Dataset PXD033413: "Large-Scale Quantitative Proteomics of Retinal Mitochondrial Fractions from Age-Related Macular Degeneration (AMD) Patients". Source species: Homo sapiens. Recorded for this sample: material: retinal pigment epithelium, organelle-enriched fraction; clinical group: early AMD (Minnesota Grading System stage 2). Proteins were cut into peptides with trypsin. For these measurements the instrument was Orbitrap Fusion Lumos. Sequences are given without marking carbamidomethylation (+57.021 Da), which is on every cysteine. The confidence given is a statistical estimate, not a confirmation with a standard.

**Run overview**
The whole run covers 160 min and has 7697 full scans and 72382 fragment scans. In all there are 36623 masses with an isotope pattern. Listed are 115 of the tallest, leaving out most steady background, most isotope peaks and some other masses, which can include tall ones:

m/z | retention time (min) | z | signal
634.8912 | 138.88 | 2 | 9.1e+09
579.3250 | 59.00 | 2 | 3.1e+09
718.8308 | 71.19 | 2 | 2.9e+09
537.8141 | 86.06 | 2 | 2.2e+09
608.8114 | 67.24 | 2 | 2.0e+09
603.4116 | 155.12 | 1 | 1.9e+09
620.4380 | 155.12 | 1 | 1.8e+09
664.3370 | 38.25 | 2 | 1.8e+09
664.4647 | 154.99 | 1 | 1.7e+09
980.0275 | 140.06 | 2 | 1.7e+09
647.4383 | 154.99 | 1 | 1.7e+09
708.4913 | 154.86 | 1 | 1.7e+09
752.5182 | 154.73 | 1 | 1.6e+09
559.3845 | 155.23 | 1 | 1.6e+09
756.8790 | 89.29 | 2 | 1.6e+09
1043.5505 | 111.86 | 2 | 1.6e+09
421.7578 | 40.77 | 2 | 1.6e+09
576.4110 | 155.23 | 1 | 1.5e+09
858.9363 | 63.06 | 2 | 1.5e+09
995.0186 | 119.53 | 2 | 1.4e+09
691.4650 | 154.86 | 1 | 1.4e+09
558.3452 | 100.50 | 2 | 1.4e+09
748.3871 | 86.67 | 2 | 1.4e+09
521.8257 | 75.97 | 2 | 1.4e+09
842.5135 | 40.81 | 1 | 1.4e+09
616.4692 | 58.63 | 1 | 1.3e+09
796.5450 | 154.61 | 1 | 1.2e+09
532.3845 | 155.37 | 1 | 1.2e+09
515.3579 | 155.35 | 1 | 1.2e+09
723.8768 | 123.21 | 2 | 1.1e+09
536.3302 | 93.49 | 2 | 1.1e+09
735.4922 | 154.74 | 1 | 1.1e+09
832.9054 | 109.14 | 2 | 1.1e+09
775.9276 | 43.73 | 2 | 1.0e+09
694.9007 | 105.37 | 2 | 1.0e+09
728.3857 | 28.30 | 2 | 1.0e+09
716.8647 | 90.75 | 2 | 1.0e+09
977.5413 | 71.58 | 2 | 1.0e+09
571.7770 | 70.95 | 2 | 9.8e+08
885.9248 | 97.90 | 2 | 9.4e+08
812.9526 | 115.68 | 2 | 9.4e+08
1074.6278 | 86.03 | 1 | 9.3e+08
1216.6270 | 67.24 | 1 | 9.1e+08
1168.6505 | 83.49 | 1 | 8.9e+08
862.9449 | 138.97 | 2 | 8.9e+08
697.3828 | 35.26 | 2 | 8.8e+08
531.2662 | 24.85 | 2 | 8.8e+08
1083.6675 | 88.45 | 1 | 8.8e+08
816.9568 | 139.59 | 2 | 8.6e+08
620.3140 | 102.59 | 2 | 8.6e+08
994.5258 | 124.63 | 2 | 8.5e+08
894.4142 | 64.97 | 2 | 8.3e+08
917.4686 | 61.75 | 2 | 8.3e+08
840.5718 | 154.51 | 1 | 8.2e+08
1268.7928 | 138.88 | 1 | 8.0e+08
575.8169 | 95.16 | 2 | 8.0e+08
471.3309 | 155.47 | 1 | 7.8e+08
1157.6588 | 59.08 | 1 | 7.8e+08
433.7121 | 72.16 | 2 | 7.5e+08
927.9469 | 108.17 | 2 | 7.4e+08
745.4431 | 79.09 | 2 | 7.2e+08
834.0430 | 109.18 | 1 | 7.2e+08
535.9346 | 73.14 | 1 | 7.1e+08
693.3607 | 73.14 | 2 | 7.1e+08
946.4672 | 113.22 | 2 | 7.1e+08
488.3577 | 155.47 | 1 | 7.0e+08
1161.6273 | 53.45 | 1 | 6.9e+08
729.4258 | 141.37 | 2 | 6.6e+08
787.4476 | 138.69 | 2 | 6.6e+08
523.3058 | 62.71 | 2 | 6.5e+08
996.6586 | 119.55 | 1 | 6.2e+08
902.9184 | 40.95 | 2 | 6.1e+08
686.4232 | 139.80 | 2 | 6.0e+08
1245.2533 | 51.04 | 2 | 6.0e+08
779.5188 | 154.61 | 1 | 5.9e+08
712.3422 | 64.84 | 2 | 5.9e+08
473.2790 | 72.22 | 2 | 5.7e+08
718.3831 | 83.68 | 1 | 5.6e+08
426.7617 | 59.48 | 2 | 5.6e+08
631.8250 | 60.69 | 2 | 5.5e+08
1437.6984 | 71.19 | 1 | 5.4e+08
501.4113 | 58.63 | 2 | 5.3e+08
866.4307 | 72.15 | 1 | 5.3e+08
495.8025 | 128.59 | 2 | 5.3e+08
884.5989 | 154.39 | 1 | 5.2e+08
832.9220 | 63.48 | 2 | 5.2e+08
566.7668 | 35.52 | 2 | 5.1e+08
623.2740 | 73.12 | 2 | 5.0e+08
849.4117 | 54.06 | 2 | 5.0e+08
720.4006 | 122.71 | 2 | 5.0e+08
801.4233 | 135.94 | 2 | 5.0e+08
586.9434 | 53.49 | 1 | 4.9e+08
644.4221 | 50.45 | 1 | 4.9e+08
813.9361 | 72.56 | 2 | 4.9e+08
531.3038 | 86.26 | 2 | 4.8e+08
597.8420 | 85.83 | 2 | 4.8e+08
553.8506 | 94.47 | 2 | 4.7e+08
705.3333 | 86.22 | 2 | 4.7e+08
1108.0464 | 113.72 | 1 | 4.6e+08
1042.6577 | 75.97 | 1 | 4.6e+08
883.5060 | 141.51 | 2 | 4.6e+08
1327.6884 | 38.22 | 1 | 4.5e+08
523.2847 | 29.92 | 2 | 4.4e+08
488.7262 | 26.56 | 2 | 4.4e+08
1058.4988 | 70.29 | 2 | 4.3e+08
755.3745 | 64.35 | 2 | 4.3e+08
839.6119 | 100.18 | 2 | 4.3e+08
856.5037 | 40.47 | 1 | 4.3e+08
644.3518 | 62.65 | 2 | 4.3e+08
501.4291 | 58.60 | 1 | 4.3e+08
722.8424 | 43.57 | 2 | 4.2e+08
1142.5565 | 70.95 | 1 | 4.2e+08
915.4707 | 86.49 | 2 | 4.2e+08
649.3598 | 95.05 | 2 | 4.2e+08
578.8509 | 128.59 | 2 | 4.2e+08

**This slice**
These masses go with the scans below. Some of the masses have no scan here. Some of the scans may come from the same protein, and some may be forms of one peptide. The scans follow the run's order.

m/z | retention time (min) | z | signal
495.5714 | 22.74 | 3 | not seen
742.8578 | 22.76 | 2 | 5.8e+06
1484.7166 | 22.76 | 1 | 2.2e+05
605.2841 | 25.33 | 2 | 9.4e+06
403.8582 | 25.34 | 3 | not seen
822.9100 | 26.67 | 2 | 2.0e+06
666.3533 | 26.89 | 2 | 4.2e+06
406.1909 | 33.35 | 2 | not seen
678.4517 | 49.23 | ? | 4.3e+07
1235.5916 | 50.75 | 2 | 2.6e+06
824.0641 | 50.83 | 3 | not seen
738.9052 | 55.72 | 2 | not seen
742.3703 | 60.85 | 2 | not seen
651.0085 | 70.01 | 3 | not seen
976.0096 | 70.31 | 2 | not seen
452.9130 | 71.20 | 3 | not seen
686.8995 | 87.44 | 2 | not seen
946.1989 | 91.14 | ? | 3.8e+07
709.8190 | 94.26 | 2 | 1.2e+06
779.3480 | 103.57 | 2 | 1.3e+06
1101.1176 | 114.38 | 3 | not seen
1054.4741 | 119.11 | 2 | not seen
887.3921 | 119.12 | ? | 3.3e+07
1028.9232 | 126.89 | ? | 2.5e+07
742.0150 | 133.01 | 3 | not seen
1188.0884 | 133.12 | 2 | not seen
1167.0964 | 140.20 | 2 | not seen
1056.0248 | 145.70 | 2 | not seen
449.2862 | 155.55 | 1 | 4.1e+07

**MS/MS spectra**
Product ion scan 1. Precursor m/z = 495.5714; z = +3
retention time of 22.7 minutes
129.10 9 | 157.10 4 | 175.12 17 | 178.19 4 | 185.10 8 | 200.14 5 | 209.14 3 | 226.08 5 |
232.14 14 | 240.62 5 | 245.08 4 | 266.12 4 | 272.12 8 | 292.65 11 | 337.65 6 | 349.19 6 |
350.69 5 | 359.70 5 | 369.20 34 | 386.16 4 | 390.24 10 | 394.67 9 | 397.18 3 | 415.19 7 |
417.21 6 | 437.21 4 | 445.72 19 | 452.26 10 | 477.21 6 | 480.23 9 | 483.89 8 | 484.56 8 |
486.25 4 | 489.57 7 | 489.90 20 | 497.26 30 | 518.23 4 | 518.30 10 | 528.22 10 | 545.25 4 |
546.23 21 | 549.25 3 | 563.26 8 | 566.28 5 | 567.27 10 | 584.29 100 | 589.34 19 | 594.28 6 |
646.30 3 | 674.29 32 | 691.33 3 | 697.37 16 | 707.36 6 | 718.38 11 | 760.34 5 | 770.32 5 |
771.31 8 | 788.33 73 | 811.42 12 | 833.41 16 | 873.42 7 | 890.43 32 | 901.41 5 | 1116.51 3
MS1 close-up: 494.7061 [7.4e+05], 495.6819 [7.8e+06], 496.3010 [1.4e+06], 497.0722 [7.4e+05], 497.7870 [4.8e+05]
Fragment ions: 175.12 is y(1) | 185.10 is y(3)^2 | 232.14 is y(2) | 240.62 is y(4)-NH3^2 | 266.12 is int. QH | 292.65 is y(5)^2 | 337.65 is b(5)^2 | 349.19 is y(6)^2 | 369.20 is y(3) | 386.16 is b(6)-NH3^2 | 394.67 is b(6)^2 | 397.18 is b(3)-H2O | 415.19 is b(3) | 480.23 is y(4)-NH3 | 489.57 is parent-H2O^3 | 489.90 is parent-NH3^3 | 497.26 is y(4) | 528.22 is b(4)-H2O | 545.25 is int. REMQ | 546.23 is b(4) | 566.28 is y(5)-H2O | 567.27 is y(5)-NH3 | 584.29 is y(5) | 646.30 is a(5) | 674.29 is b(5) | 697.37 is y(6) | 760.34 is a(6) | 770.32 is b(6)-H2O | 771.31 is b(6)-NH3 | 788.33 is b(6) | 811.42 is y(7) | 873.42 is a(7) | 901.41 is b(7) | 1116.51 is b(9)
Interpretation: EREMQNLSQHGR
Probability correct: 99%
Protein: Secretory carrier-associated membrane protein 1 (SCAMP1, O15126)

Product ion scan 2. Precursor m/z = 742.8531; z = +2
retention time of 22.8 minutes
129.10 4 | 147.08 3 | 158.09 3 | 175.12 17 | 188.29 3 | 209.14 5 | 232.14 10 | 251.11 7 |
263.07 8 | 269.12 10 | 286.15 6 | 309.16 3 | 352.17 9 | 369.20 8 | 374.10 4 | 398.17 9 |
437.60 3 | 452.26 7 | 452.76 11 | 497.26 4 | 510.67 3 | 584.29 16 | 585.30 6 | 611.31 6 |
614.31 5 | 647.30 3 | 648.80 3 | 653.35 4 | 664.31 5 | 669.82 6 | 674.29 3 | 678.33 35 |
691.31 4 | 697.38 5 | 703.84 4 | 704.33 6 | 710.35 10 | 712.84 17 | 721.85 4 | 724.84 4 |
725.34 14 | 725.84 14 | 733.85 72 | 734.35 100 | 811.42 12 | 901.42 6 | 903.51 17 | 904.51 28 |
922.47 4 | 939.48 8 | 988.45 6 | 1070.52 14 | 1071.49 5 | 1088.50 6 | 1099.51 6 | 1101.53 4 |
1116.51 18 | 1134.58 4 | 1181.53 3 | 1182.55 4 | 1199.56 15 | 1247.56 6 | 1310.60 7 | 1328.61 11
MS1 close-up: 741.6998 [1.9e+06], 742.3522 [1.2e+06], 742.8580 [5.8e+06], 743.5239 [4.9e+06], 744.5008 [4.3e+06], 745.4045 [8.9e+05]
The same neutral mass as scan 1, at another charge and at about the same time. The peaks in common include scan 1's b(9), y(1), y(2), y(3), y(4), y(5), y(6) and y(7).
Fragment ions: 158.09 is y(1)-NH3 | 175.12 is y(1) | 232.14 is y(2) | 269.12 is b(2)-NH3 | 286.15 is b(2) | 352.17 is y(3)-NH3 | 369.20 is y(3) | 398.17 is b(3)-NH3 | 497.26 is y(4) | 584.29 is y(5) | 669.82 is y(11)-NH3^2 | 674.29 is b(5) | 678.33 is y(11)^2 | 697.38 is y(6) | 733.85 is parent-H2O^2 | 734.35 is parent-NH3^2 | 811.42 is y(7) | 901.42 is b(7) | 939.48 is y(8) | 988.45 is b(8) | 1070.52 is y(9) | 1116.51 is b(9) | 1199.56 is y(10) | 1310.60 is b(11)
Interpretation: EREMQNLSQHGR
Probability correct: 99%
Protein: Secretory carrier-associated membrane protein 1 (SCAMP1, O15126)

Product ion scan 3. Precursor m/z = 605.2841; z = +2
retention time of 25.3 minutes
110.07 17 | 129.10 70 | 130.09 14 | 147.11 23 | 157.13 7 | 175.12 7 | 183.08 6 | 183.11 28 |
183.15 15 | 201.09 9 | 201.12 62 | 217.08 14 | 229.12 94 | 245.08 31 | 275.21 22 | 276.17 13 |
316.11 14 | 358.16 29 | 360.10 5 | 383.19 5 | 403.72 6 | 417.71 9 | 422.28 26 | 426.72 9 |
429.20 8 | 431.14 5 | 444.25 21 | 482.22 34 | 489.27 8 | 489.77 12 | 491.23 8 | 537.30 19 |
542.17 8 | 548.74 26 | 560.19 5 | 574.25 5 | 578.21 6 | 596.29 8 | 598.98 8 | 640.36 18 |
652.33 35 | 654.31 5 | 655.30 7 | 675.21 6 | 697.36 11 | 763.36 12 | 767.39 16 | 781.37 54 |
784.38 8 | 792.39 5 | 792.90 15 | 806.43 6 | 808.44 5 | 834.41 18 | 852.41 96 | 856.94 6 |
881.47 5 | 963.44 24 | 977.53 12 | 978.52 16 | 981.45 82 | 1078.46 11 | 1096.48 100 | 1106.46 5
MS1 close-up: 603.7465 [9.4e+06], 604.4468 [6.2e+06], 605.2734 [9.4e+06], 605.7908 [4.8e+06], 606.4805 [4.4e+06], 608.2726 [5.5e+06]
Fragment ions: 129.10 is y(1)-H2O | 130.09 is y(1)-NH3 | 147.11 is y(1) | 183.08 is int. EA-H2O | 201.09 is int. EA | 201.12 is a(2) | 217.08 is int. DE-CO | 229.12 is b(2) | 245.08 is int. DE | 275.21 is y(2) | 276.17 is int. FK | 316.11 is int. DEA | 358.16 is b(3) | 360.10 is int. EDD | 422.28 is y(3) | 429.20 is b(4) | 431.14 is int. AEDD | 482.22 is y(8)-H2O^2 | 491.23 is y(8)^2 | 537.30 is y(4) | 548.74 is y(9)^2 | 652.33 is y(5) | 763.36 is y(6)-H2O | 781.37 is y(6) | 852.41 is y(7) | 963.44 is y(8)-H2O | 981.45 is y(8) | 1078.46 is y(9)-H2O | 1096.48 is y(9)
Interpretation: LDEAEDDFKK
Probability correct: 99%
Protein: DnaJ homolog subfamily C member 3 (DNAJC3, Q13217)

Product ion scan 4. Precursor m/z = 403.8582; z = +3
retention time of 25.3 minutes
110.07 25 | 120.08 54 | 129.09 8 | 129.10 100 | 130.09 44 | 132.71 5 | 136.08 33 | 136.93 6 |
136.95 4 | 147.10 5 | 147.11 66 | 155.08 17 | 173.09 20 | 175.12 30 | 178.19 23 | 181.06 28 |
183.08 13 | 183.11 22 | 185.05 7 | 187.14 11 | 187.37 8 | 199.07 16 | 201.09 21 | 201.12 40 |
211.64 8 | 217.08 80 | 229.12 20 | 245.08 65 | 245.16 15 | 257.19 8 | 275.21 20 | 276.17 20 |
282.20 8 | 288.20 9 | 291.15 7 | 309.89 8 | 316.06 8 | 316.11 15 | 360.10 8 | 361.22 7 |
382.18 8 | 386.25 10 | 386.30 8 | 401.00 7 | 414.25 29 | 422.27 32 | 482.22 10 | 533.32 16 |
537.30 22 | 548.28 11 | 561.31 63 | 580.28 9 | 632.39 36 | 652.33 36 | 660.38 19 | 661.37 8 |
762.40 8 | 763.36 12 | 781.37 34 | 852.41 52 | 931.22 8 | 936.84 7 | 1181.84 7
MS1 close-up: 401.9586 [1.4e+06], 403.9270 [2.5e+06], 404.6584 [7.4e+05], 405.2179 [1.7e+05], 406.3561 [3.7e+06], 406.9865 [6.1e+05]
Same neutral mass as scan 3, in a different charge state and at about the same time. Shared peaks include scan 3's b(2), y(1), y(2), y(3), y(4), y(5), y(6) and y(7).
Fragment ions: 120.08 is F immonium | 129.10 is y(1)-H2O | 130.09 is y(1)-NH3 | 147.11 is y(1) | 201.12 is a(2) | 211.64 is y(3)^2 | 229.12 is b(2) | 257.19 is y(2)-H2O | 275.21 is y(2) | 316.11 is int. DEA | 360.10 is int. EDD | 382.18 is y(6)-H2O^2 | 422.27 is y(3) | 537.30 is y(4) | 652.33 is y(5) | 763.36 is y(6)-H2O | 781.37 is y(6) | 852.41 is y(7)
Interpretation: LDEAEDDFKK
Probability correct: 99%
Protein: DnaJ homolog subfamily C member 3 (DNAJC3, Q13217)

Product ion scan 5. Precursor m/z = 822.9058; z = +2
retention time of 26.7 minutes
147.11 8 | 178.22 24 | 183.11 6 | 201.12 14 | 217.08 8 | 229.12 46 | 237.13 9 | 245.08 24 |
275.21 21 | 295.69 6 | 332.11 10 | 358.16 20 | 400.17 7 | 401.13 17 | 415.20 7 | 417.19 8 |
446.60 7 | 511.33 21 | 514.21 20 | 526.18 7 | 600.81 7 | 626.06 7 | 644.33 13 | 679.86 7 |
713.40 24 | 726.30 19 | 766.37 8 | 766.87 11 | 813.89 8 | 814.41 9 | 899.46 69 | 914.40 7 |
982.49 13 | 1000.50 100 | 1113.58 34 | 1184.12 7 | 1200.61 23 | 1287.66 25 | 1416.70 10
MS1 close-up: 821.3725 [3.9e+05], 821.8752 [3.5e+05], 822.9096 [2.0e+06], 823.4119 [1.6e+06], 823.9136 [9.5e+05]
Fragment ions: 147.11 is y(1) | 201.12 is a(2) | 217.08 is int. ES | 229.12 is b(2) | 237.13 is int. HV | 245.08 is int. DE | 275.21 is y(2) | 332.11 is int. DES | 358.16 is b(3) | 511.33 is y(4) | 514.21 is b(5)-H2O | 600.81 is y(11)^2 | 644.33 is y(12)^2 | 713.40 is y(6) | 766.37 is y(14)^2 | 766.87 is y(14)^2 iso1 | 899.46 is y(8) | 914.40 is b(9)-H2O | 982.49 is y(9)-H2O | 1000.50 is y(9) | 1113.58 is y(10) | 1200.61 is y(11) | 1287.66 is y(12) | 1416.70 is y(13)
Interpretation: IDESSLTGESDHVKK
Probability correct: 99%
Protein: Plasma membrane calcium-transporting ATPase 1 (ATP2B1, P20020) (or a close relative)

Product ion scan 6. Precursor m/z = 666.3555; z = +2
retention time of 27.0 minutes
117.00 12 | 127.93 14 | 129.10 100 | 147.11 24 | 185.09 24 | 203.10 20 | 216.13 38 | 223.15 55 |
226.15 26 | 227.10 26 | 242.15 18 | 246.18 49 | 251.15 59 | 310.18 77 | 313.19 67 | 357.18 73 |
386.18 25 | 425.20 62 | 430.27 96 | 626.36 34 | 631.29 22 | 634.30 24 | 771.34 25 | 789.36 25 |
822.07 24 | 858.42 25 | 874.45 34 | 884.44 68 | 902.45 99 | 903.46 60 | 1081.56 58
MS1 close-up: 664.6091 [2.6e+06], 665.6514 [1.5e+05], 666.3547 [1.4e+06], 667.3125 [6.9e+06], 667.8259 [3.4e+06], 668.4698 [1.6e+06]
Fragment ions: 185.09 is int. PS | 216.13 is int. SK | 223.15 is a(2) | 246.18 is y(2) | 251.15 is b(2) | 313.19 is int. PSK | 386.18 is b(8)-H2O^2 | 430.27 is y(4) | 631.29 is b(6) | 789.36 is b(8) | 874.45 is a(9) | 884.44 is b(9)-H2O | 902.45 is b(9) | 1081.56 is y(11)
Interpretation: HLGGHEGTIPSKV
Probability correct: 90%
Protein: Acyl-coenzyme A thioesterase 1 (ACOT1, Q86TX2) (or a close relative)

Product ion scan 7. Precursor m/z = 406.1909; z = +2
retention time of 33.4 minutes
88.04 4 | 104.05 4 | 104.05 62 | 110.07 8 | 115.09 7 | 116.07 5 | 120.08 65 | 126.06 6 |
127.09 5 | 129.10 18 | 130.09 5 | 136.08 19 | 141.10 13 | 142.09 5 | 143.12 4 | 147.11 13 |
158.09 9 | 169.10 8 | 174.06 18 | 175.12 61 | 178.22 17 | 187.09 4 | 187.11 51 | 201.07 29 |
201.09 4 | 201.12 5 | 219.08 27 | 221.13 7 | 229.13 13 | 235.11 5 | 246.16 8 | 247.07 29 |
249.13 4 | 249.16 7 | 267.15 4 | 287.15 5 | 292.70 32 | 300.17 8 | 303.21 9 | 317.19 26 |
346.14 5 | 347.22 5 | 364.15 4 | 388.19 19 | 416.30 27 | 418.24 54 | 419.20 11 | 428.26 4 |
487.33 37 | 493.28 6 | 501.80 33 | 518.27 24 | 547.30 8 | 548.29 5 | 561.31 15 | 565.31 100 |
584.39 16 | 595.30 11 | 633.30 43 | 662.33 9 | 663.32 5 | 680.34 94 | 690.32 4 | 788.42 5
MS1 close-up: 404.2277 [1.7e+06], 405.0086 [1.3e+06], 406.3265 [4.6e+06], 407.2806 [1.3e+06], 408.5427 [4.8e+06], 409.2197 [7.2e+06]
Fragment ions: 88.04 is D immonium | 104.05 is M immonium | 120.08 is F immonium | 158.09 is y(1)-NH3 | 175.12 is y(1) | 219.08 is a(2) | 229.13 is y(2)-NH3 | 246.16 is y(2) | 247.07 is b(2) | 300.17 is y(3)-NH3 | 317.19 is y(3) | 346.14 is int. DFT-H2O | 364.15 is int. DFT | 418.24 is y(4) | 547.30 is y(5)-H2O | 548.29 is y(5)-NH3 | 565.31 is y(5) | 662.33 is y(6)-H2O | 680.34 is y(6)
Interpretation: MDFTAAR
Probability correct: 99%
Protein: DnaJ homolog subfamily C member 3 (DNAJC3, Q13217)
Probably mixed in: DVFRDPALKR (3+), giving 303.21 is y(2) | 416.30 is y(3) | 487.33 is y(4) | 518.27 is b(4) | 584.39 is y(5) | 633.30 is b(5)

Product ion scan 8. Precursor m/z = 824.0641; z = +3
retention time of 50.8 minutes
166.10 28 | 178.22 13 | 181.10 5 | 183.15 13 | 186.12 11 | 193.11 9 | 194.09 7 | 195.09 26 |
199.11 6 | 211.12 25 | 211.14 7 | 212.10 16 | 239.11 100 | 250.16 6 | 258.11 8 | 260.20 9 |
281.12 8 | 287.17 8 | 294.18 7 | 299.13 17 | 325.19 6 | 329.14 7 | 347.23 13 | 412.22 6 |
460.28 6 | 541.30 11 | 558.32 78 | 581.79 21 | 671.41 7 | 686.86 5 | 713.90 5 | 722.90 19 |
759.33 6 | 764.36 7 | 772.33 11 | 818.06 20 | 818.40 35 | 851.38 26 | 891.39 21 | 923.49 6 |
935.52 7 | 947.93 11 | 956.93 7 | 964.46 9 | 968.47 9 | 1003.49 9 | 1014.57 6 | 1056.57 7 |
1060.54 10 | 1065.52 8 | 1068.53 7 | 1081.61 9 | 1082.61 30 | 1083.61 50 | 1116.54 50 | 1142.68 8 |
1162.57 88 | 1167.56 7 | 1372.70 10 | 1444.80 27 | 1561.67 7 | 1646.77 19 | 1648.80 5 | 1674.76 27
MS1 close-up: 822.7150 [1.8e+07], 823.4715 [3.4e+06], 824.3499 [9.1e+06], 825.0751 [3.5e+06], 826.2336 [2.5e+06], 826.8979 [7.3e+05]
Fragment ions: 211.12 is a(2) | 239.11 is b(2) | 258.11 is int. AAD | 260.20 is y(2) | 281.12 is int. PNS-H2O | 299.13 is int. PNS | 325.19 is int. IPN | 329.14 is int. QEA | 347.23 is y(3) | 412.22 is int. IPNS | 541.30 is y(5)-NH3 | 558.32 is y(5) | 671.41 is y(6) | 759.33 is b(14)-H2O^2 | 818.06 is parent-H2O^3 | 818.40 is parent-NH3^3 | 891.39 is b(16)-H2O^2 | 935.52 is y(8) | 947.93 is b(17)-H2O^2 | 956.93 is b(17)^2 | 1003.49 is y(18)^2 | 1116.54 is y(20)^2
Interpretation: HTPEGQEAADRDEVYTIPNSLK
Probability correct: 90%
Protein: Microfibrillar-associated protein 3-like (MFAP3L, O75121)
Probably mixed in: SSTPLPTISSSAENTR (2+), giving 851.38 is y(8) | 964.46 is y(9) | 1162.57 is y(11) | 1372.70 is y(13)

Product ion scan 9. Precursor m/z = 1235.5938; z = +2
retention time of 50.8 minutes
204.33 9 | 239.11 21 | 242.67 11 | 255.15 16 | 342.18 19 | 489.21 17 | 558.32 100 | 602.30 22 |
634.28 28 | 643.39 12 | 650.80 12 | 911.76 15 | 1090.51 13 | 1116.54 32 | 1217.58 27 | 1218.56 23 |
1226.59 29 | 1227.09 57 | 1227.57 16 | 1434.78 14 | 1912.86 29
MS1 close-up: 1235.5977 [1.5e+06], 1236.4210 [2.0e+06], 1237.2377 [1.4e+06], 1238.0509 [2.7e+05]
Same neutral mass as scan 8, at another charge and at about the same time. The peaks in common include that scan's b(2), y(5) and y(20)^2.
Fragment ions: 239.11 is b(2) | 558.32 is y(5) | 1116.54 is y(20)^2 | 1226.59 is parent-H2O^2 | 1227.09 is parent-NH3^2 | 1912.86 is b(17)
Interpretation: HTPEGQEAADRDEVYTIPNSLK
Probability correct: 60%
Protein: Microfibrillar-associated protein 3-like (MFAP3L, O75121), if the peptide is right

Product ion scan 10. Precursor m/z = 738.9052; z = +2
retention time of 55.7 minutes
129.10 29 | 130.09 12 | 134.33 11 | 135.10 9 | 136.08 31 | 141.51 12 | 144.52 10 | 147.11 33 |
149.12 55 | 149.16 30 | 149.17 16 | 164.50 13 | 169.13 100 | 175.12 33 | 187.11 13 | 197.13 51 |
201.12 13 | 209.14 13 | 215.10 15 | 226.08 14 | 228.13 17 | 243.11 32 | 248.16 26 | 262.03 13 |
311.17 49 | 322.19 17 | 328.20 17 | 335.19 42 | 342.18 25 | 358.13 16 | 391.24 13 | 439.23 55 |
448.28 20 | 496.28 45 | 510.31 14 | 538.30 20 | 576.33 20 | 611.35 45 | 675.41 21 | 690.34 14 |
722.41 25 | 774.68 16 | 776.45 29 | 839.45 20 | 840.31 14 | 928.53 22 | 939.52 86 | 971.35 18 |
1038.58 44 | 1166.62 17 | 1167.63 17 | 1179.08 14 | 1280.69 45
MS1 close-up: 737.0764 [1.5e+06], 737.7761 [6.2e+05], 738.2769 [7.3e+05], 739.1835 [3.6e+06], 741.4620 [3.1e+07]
Fragment ions: 129.10 is y(1)-H2O | 130.09 is y(1)-NH3 | 136.08 is Y immonium | 147.11 is y(1) | 169.13 is a(2) | 197.13 is b(2) | 201.12 is int. TV | 228.13 is int. QV | 243.11 is int. NQ | 248.16 is y(2) | 311.17 is b(3) | 335.19 is y(3) | 342.18 is int. VNQ | 439.23 is b(4) | 448.28 is y(4) | 538.30 is b(5) | 576.33 is y(5) | 675.41 is y(6) | 776.45 is y(7) | 939.52 is y(8) | 1038.58 is y(9) | 1166.62 is y(10) | 1167.63 is y(10) iso1 | 1280.69 is y(11)
Interpretation: PVNQVYTVQISTK
Probability correct: 99%
Protein: Tissue factor (F3, P13726)

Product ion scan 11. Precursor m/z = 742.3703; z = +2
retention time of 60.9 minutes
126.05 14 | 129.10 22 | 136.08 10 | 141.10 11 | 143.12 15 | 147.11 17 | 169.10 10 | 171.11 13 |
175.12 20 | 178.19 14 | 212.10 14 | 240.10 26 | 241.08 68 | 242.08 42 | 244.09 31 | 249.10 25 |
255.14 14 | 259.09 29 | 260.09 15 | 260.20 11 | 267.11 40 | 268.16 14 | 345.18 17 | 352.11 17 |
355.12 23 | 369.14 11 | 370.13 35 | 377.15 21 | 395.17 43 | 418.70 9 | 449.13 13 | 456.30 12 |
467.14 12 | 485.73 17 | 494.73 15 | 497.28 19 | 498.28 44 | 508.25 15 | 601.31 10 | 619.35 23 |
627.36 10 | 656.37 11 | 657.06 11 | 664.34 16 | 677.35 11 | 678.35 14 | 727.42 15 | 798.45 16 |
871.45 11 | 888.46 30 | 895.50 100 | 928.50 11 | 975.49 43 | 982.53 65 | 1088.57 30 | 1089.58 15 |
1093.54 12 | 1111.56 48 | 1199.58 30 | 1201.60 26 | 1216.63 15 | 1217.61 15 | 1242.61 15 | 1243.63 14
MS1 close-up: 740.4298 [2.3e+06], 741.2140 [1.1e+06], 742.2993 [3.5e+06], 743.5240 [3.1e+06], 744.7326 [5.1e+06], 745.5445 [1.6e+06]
Fragment ions: 175.12 is y(1) | 242.08 is b(3)-H2O | 260.09 is b(3) | 456.30 is y(4) | 656.37 is y(6) | 727.42 is y(7) | 798.45 is y(8) | 895.50 is y(9) | 982.53 is y(10) | 1111.56 is y(11)
Interpretation: DSGLESPAAAEAPLR
Probability correct: 99%
Protein: Ubiquitin carboxyl-terminal hydrolase MINDY-2 (MINDY2, Q8NBR6)
Probably mixed in: EHQISPGDFPSLR (2+), giving 267.11 is b(2) | 395.17 is b(3) | 508.25 is b(4) | 619.35 is y(5) | 888.46 is y(8) | 975.49 is y(9) | 1088.57 is y(10) | 1216.63 is y(11)

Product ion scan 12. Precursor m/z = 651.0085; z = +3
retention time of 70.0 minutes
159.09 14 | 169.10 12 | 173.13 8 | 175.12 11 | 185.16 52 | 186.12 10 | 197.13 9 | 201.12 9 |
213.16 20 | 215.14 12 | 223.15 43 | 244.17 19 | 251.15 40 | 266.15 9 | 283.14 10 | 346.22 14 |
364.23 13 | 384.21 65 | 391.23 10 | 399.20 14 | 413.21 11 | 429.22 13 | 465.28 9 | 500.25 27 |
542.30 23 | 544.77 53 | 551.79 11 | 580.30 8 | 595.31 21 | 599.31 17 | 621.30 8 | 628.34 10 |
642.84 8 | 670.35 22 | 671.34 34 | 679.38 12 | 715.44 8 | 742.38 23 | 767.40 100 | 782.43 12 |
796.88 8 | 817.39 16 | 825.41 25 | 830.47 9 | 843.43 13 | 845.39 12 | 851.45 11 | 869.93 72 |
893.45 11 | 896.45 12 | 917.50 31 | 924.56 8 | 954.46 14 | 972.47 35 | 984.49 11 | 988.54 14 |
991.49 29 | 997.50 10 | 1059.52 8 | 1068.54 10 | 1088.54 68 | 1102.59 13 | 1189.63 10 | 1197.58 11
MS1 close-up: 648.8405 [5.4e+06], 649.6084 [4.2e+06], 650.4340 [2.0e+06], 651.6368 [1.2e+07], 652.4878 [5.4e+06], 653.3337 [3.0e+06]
Fragment ions: 185.16 is a(2) | 213.16 is b(2) | 266.15 is int. PPA | 384.21 is y(7)^2 | 399.20 is y(3) | 429.22 is int. PPAY | 500.25 is y(4) | 542.30 is int. PPAYL | 580.30 is y(16)^3 | 599.31 is y(5) | 621.30 is int. PAVTHD | 670.35 is y(6) | 671.34 is int. PPAYLE | 767.40 is y(7) | 869.93 is y(16)^2 | 896.45 is y(8) | 997.50 is y(9) | 1068.54 is y(10) | 1197.58 is y(11)
Interpretation: VLPPAYLEATEPAVTHDK
Probability correct: 99%
Protein: Microfibrillar-associated protein 3-like (MFAP3L, O75121)
Probably mixed in: HIITVDGKPPTWSEFPK (3+), giving 244.17 is y(2) | 251.15 is b(2) | 364.23 is b(3) | 391.23 is y(3) | 465.28 is b(4) | 679.38 is b(6) | 991.49 is y(8) | 1088.54 is y(9)

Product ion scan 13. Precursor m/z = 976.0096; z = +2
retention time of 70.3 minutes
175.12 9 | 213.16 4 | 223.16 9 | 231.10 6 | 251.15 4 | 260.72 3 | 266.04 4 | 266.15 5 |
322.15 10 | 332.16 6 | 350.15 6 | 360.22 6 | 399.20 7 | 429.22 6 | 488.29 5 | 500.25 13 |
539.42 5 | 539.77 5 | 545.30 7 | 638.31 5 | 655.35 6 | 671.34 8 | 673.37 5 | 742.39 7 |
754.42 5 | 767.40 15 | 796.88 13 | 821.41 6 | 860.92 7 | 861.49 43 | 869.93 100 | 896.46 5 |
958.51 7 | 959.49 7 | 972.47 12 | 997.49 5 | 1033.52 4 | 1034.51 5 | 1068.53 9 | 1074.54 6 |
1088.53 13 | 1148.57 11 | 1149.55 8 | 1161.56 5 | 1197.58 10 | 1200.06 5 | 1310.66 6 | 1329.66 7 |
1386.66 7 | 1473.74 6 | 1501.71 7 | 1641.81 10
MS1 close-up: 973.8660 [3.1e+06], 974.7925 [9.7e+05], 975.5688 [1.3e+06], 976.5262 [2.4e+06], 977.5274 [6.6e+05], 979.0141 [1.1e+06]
The same neutral mass as scan 12, at another charge and at about the same time. The peaks in common include scan 12's y(3), y(4), y(7), y(8), y(9), y(10), y(11) and y(16)^2.
Fragment ions: 213.16 is b(2) | 231.10 is int. TE | 266.15 is int. PPA | 332.16 is int. PAY | 399.20 is y(3) | 500.25 is y(4) | 671.34 is int. PPAYLE | 767.40 is y(7) | 821.41 is y(15)^2 | 860.92 is y(16)-H2O^2 | 869.93 is y(16)^2 | 896.46 is y(8) | 997.49 is y(9) | 1068.53 is y(10) | 1197.58 is y(11) | 1310.66 is y(12) | 1473.74 is y(13) | 1641.81 is y(15)
Interpretation: VLPPAYLEATEPAVTHDK
Probability correct: 99%
Protein: Microfibrillar-associated protein 3-like (MFAP3L, O75121)

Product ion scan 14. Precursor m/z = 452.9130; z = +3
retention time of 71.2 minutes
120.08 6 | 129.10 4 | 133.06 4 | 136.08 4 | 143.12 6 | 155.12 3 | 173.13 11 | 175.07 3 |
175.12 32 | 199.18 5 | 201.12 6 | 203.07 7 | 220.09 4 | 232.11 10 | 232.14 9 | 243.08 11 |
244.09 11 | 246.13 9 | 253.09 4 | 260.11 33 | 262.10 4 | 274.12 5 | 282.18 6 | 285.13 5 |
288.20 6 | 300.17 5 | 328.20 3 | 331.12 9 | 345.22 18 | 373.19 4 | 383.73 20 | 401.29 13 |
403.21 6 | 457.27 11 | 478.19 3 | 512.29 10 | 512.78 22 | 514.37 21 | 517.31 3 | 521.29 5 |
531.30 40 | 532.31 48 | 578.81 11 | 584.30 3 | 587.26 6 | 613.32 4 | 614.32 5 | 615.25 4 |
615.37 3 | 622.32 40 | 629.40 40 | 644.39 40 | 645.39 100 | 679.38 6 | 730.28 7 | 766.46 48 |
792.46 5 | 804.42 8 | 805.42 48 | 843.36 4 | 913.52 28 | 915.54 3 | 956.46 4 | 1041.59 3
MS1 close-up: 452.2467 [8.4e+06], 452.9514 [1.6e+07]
Fragment ions: 120.08 is F immonium | 173.13 is a(2) | 175.12 is y(1) | 201.12 is b(2) | 288.20 is y(2) | 331.12 is int. SDQ | 383.73 is y(6)^2 | 401.29 is y(3) | 457.27 is y(7)^2 | 478.19 is int. SDQF | 512.29 is y(8)-H2O^2 | 512.78 is y(8)-NH3^2 | 514.37 is y(4) | 521.29 is y(8)^2 | 578.81 is y(9)^2 | 613.32 is y(10)-H2O^2 | 622.32 is y(10)^2 | 629.40 is y(5) | 766.46 is y(6) | 843.36 is b(7) | 913.52 is y(7) | 1041.59 is y(8)
Interpretation: LSDQFHDILIR
Probability correct: 99%
Protein: Programmed cell death protein 6 (PDCD6, O75340)
Probably mixed in: VCLWIGR (2+), giving 232.14 is y(2) | 260.11 is b(2) | 345.22 is y(3) | 373.19 is b(3) | 531.30 is y(4) | 644.39 is y(5) | 804.42 is y(6)

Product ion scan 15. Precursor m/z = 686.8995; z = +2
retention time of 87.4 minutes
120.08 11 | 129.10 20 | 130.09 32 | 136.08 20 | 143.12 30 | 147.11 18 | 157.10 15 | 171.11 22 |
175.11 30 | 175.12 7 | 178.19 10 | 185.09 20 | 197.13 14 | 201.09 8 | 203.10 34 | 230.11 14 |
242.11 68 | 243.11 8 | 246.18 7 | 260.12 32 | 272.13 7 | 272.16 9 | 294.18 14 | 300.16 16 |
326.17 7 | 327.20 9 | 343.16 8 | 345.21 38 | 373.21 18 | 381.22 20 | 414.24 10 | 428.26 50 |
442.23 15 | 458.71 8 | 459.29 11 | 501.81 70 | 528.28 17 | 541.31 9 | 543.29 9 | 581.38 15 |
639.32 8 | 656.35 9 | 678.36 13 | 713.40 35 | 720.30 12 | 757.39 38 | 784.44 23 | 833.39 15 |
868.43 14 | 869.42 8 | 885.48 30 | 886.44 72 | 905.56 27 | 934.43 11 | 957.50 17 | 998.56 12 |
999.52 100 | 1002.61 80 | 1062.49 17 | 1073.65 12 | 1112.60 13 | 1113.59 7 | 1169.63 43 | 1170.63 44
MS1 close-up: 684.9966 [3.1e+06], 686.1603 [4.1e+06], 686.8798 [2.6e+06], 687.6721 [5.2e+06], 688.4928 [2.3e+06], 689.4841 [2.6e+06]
Fragment ions: 143.12 is a(2) | 171.11 is b(2) | 175.12 is y(1) | 272.16 is a(3) | 300.16 is b(3) | 501.81 is y(9)^2 | 581.38 is y(5) | 905.56 is y(8) | 1002.61 is y(9) | 1073.65 is y(10)
Interpretation: VAEAPPNLPLPVR
Probability correct: 99%
Protein: FHF complex subunit HOOK-interacting protein 1A (FHIP1A, Q05DH4)
Probably mixed in: TTGIIETQFSFK (2+), giving 147.11 is y(1) | 203.10 is b(2) | 260.12 is b(3) | 294.18 is y(2) | 373.21 is b(4) | 381.22 is y(3) | 528.28 is y(4) | 757.39 is y(6) | 886.44 is y(7) | 999.52 is y(8) | 1112.60 is y(9) | 1169.63 is y(10)

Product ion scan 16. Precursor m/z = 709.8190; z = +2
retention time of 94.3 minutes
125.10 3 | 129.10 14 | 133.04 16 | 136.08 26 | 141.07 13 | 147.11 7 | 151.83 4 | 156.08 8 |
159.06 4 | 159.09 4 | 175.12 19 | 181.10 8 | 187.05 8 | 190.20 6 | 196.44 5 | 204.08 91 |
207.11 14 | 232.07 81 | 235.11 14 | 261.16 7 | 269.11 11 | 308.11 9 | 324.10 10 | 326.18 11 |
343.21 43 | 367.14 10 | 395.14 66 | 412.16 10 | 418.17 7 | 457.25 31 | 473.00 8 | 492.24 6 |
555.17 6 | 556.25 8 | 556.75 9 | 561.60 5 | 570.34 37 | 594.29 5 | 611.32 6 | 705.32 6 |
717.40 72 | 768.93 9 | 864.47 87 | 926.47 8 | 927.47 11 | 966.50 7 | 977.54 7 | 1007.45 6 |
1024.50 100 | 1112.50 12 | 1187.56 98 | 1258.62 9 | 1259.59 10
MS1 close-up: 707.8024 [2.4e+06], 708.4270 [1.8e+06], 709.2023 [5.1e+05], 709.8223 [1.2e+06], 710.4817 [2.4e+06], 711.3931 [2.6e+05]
Fragment ions: 133.04 is a(1) | 136.08 is Y immonium | 175.12 is y(1) | 204.08 is a(2) | 207.11 is int. AY-CO | 232.07 is b(2) | 235.11 is int. AY | 261.16 is int. FL | 308.11 is int. CF | 324.10 is int. YC | 326.18 is y(3)-NH3 | 343.21 is y(3) | 367.14 is a(3) | 395.14 is b(3) | 457.25 is y(4) | 555.17 is b(4) | 570.34 is y(5) | 594.29 is y(9)^2 | 717.40 is y(6) | 864.47 is y(7) | 1024.50 is y(8) | 1187.56 is y(9)
Interpretation: CAYCFFLNPAR
Probability correct: 99%
Protein: Endoplasmic reticulum junction formation protein lunapark (LNPK, Q9C0E8)

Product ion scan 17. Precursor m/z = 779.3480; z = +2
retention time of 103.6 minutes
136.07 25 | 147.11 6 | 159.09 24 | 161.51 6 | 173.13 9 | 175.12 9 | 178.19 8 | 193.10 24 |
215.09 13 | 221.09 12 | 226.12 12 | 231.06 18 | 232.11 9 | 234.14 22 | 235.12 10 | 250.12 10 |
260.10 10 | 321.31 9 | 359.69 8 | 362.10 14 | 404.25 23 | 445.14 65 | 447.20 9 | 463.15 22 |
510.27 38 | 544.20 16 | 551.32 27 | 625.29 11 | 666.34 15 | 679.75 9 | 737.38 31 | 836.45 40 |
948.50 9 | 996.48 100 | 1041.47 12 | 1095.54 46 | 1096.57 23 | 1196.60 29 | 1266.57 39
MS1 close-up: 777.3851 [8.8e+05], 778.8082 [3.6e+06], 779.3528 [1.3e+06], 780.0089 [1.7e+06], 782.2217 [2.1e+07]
Fragment ions: 147.11 is y(1) | 231.06 is b(2) | 232.11 is int. VC-CO | 234.14 is y(2) | 260.10 is int. VC | 362.10 is b(3) | 404.25 is y(4) | 445.14 is b(4)-H2O | 463.15 is b(4) | 544.20 is b(5)-H2O | 551.32 is y(5) | 666.34 is y(6) | 737.38 is y(7) | 836.45 is y(8) | 996.48 is y(9) | 1095.54 is y(10) | 1196.60 is y(11)
Interpretation: DDMTVCVADFGLSK
Probability correct: 99%
Protein: Tyrosine-protein kinase Mer (MERTK, Q12866)

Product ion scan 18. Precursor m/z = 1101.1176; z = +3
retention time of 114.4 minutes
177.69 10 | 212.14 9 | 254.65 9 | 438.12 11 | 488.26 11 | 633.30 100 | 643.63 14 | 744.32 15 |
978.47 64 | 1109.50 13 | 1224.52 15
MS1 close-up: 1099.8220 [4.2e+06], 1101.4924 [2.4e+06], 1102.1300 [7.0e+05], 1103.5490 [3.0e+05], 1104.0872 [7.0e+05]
Fragment ions: 633.30 is y(5) | 744.32 is b(9) | 978.47 is y(8) | 1109.50 is y(9) | 1224.52 is y(10)
Interpretation: SAGGDGDALCVTEEDLAGDDEDMPTFPCTQK
Probability correct: 60%
Protein: Scavenger receptor class A member 3 (SCARA3, Q6AZY7), if the peptide is right

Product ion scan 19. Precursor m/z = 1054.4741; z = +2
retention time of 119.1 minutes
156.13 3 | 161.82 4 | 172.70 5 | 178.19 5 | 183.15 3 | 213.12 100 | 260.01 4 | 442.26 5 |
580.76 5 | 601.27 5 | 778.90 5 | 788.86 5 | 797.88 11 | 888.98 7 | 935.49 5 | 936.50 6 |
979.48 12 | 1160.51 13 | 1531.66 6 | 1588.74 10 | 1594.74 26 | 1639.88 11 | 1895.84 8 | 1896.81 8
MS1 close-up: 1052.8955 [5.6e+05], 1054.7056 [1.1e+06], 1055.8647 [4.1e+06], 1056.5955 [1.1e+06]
Fragment ions: 213.12 is y(2) | 601.27 is b(6) | 979.48 is b(9) | 1588.74 is b(14) | 1895.84 is b(16)
Interpretation: ISAEEALQHPYFSDFCPP
Probability correct: 60%
Protein: Cyclin-dependent kinase 5 (CDK5, Q00535), if the peptide is right

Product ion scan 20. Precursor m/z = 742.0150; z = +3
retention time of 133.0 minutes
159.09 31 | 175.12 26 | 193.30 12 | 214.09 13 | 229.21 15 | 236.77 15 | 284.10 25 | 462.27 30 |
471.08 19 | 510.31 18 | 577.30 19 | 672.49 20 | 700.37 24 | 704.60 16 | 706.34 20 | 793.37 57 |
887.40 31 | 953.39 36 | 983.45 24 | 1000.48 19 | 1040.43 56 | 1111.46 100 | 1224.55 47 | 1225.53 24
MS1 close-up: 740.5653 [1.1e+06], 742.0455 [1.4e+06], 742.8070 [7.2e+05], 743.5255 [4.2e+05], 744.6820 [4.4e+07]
Fragment ions: 159.09 is W immonium | 175.12 is y(1) | 284.10 is b(2)-NH3 | 462.27 is y(4) | 577.30 is y(5) | 700.37 is int. PFIDNI | 706.34 is y(6) | 793.37 is y(7) | 887.40 is b(7) | 953.39 is y(8) | 983.45 is b(8)-NH3 | 1000.48 is b(8) | 1040.43 is y(9) | 1111.46 is y(10) | 1224.55 is y(11)
Interpretation: WNPFIDNIIASCSEDTSVR
Probability correct: 99%
Protein: Coronin-2B (CORO2B, Q9UQ03)

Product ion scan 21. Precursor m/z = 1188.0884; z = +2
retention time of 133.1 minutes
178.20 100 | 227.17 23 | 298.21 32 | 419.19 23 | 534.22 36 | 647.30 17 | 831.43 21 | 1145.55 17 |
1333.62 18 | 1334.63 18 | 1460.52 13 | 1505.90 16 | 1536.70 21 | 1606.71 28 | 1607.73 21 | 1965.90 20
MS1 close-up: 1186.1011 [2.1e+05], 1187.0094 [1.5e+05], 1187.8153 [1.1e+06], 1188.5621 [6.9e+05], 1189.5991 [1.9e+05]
Fragment ions: 227.17 is b(2) | 298.21 is b(3) | 419.19 is y(3) | 534.22 is y(4) | 647.30 is y(5) | 831.43 is y(7) | 1145.55 is y(9) | 1333.62 is y(11) | 1334.63 is y(11) iso1 | 1606.71 is y(14)
Interpretation: LLAITQEASDTSWQALIDEDR
Probability correct: 90%
Protein: Sarcolemmal membrane-associated protein (SLMAP, Q14BN4)

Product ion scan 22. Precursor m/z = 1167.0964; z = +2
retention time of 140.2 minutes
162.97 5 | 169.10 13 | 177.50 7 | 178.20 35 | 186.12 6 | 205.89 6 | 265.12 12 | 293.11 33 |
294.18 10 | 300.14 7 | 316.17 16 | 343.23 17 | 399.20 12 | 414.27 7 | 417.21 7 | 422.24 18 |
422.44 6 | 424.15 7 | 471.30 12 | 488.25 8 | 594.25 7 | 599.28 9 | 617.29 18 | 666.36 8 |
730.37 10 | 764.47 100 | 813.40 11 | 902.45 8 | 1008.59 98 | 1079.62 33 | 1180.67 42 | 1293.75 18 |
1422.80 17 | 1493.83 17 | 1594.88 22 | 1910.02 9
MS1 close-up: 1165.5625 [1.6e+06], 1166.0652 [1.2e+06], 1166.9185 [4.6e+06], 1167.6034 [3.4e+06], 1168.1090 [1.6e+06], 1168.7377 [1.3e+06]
Fragment ions: 169.10 is int. PA | 265.12 is a(2) | 293.11 is b(2) | 294.18 is int. PPV | 300.14 is int. MPA | 316.17 is int. PAF | 343.23 is y(3) | 414.27 is y(4) | 417.21 is int. PAFT | 422.24 is int. PPVGA | 424.15 is b(3) | 471.30 is y(5) | 488.25 is int. PAFTA | 617.29 is int. PAFTAE | 764.47 is y(8) | 1008.59 is y(10) | 1079.62 is y(11) | 1180.67 is y(12) | 1293.75 is y(13) | 1422.80 is y(14) | 1493.83 is y(15) | 1594.88 is y(16)
Interpretation: YEMPAFTAELTAPFPPVGAPVK
Probability correct: 99%
Protein: Collagen alpha-1(VIII) chain (COL8A1, P27658)

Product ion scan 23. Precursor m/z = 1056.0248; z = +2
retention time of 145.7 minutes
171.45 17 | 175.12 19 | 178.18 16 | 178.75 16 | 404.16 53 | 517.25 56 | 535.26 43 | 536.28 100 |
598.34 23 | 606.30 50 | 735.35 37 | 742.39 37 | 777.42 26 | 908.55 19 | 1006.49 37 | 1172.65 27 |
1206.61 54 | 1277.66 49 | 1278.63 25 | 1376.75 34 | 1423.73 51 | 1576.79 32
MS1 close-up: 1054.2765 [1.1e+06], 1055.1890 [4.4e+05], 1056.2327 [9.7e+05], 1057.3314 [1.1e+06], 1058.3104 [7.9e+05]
Fragment ions: 175.12 is y(1) | 404.16 is b(3)-H2O | 517.25 is b(4)-H2O | 535.26 is b(4) | 536.28 is y(4) | 606.30 is b(5) | 735.35 is b(6) | 777.42 is y(6) | 1006.49 is y(8) | 1206.61 is y(10) | 1277.66 is y(11) | 1576.79 is y(14)
Interpretation: (ac)-MFTLAEVASLNDIQPTYR
Probability correct: 99%
Protein: Volume-regulated anion channel subunit LRRC8D (LRRC8D, Q7L1W4)

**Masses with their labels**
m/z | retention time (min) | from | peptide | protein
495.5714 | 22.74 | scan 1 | EREMQNLSQHGR | SCAMP1
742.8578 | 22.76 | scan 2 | EREMQNLSQHGR | SCAMP1
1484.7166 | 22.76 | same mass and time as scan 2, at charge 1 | EREMQNLSQHGR | SCAMP1
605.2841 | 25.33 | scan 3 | LDEAEDDFKK | DNAJC3
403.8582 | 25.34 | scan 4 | LDEAEDDFKK | DNAJC3
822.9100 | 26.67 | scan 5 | IDESSLTGESDHVKK | ATP2B1 (or a close relative)
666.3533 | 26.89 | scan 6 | HLGGHEGTIPSKV | ACOT1 (or a close relative)
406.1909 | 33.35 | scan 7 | MDFTAAR | DNAJC3
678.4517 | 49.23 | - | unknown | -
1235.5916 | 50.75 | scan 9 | HTPEGQEAADRDEVYTIPNSLK (uncertain) | MFAP3L, if the peptide is right
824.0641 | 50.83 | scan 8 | HTPEGQEAADRDEVYTIPNSLK | MFAP3L
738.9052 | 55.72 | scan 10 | PVNQVYTVQISTK | F3
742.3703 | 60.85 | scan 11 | DSGLESPAAAEAPLR | MINDY2
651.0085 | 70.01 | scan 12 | VLPPAYLEATEPAVTHDK | MFAP3L
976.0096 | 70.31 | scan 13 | VLPPAYLEATEPAVTHDK | MFAP3L
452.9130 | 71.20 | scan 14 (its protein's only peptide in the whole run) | LSDQFHDILIR | PDCD6 (rests on one peptide)
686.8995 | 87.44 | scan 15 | VAEAPPNLPLPVR | FHIP1A
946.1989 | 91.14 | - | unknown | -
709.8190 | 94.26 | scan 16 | CAYCFFLNPAR | LNPK
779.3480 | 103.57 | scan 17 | DDMTVCVADFGLSK | MERTK
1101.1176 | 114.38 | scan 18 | SAGGDGDALCVTEEDLAGDDEDMPTFPCTQK (uncertain) | SCARA3, if the peptide is right
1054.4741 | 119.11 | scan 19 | ISAEEALQHPYFSDFCPP (uncertain) | CDK5, if the peptide is right
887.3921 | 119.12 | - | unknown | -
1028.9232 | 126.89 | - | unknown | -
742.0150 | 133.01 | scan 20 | WNPFIDNIIASCSEDTSVR | CORO2B
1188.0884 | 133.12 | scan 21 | LLAITQEASDTSWQALIDEDR | SLMAP
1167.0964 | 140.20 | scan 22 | YEMPAFTAELTAPFPPVGAPVK | COL8A1
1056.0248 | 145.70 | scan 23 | (ac)-MFTLAEVASLNDIQPTYR | LRRC8D
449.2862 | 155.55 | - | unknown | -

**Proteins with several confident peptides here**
- Scans 3, 4 and 7: 2 peptides of DnaJ homolog subfamily C member 3 (DNAJC3, Q13217). These scans cover residues 102-108 and 121-130 of its 504 residues.
- Scans 8, 12 and 13: 2 peptides of Microfibrillar-associated protein 3-like (MFAP3L, O75121). These scans cover residues 273-294 and 382-399 of its 409 residues. Scan 9 may belong here too.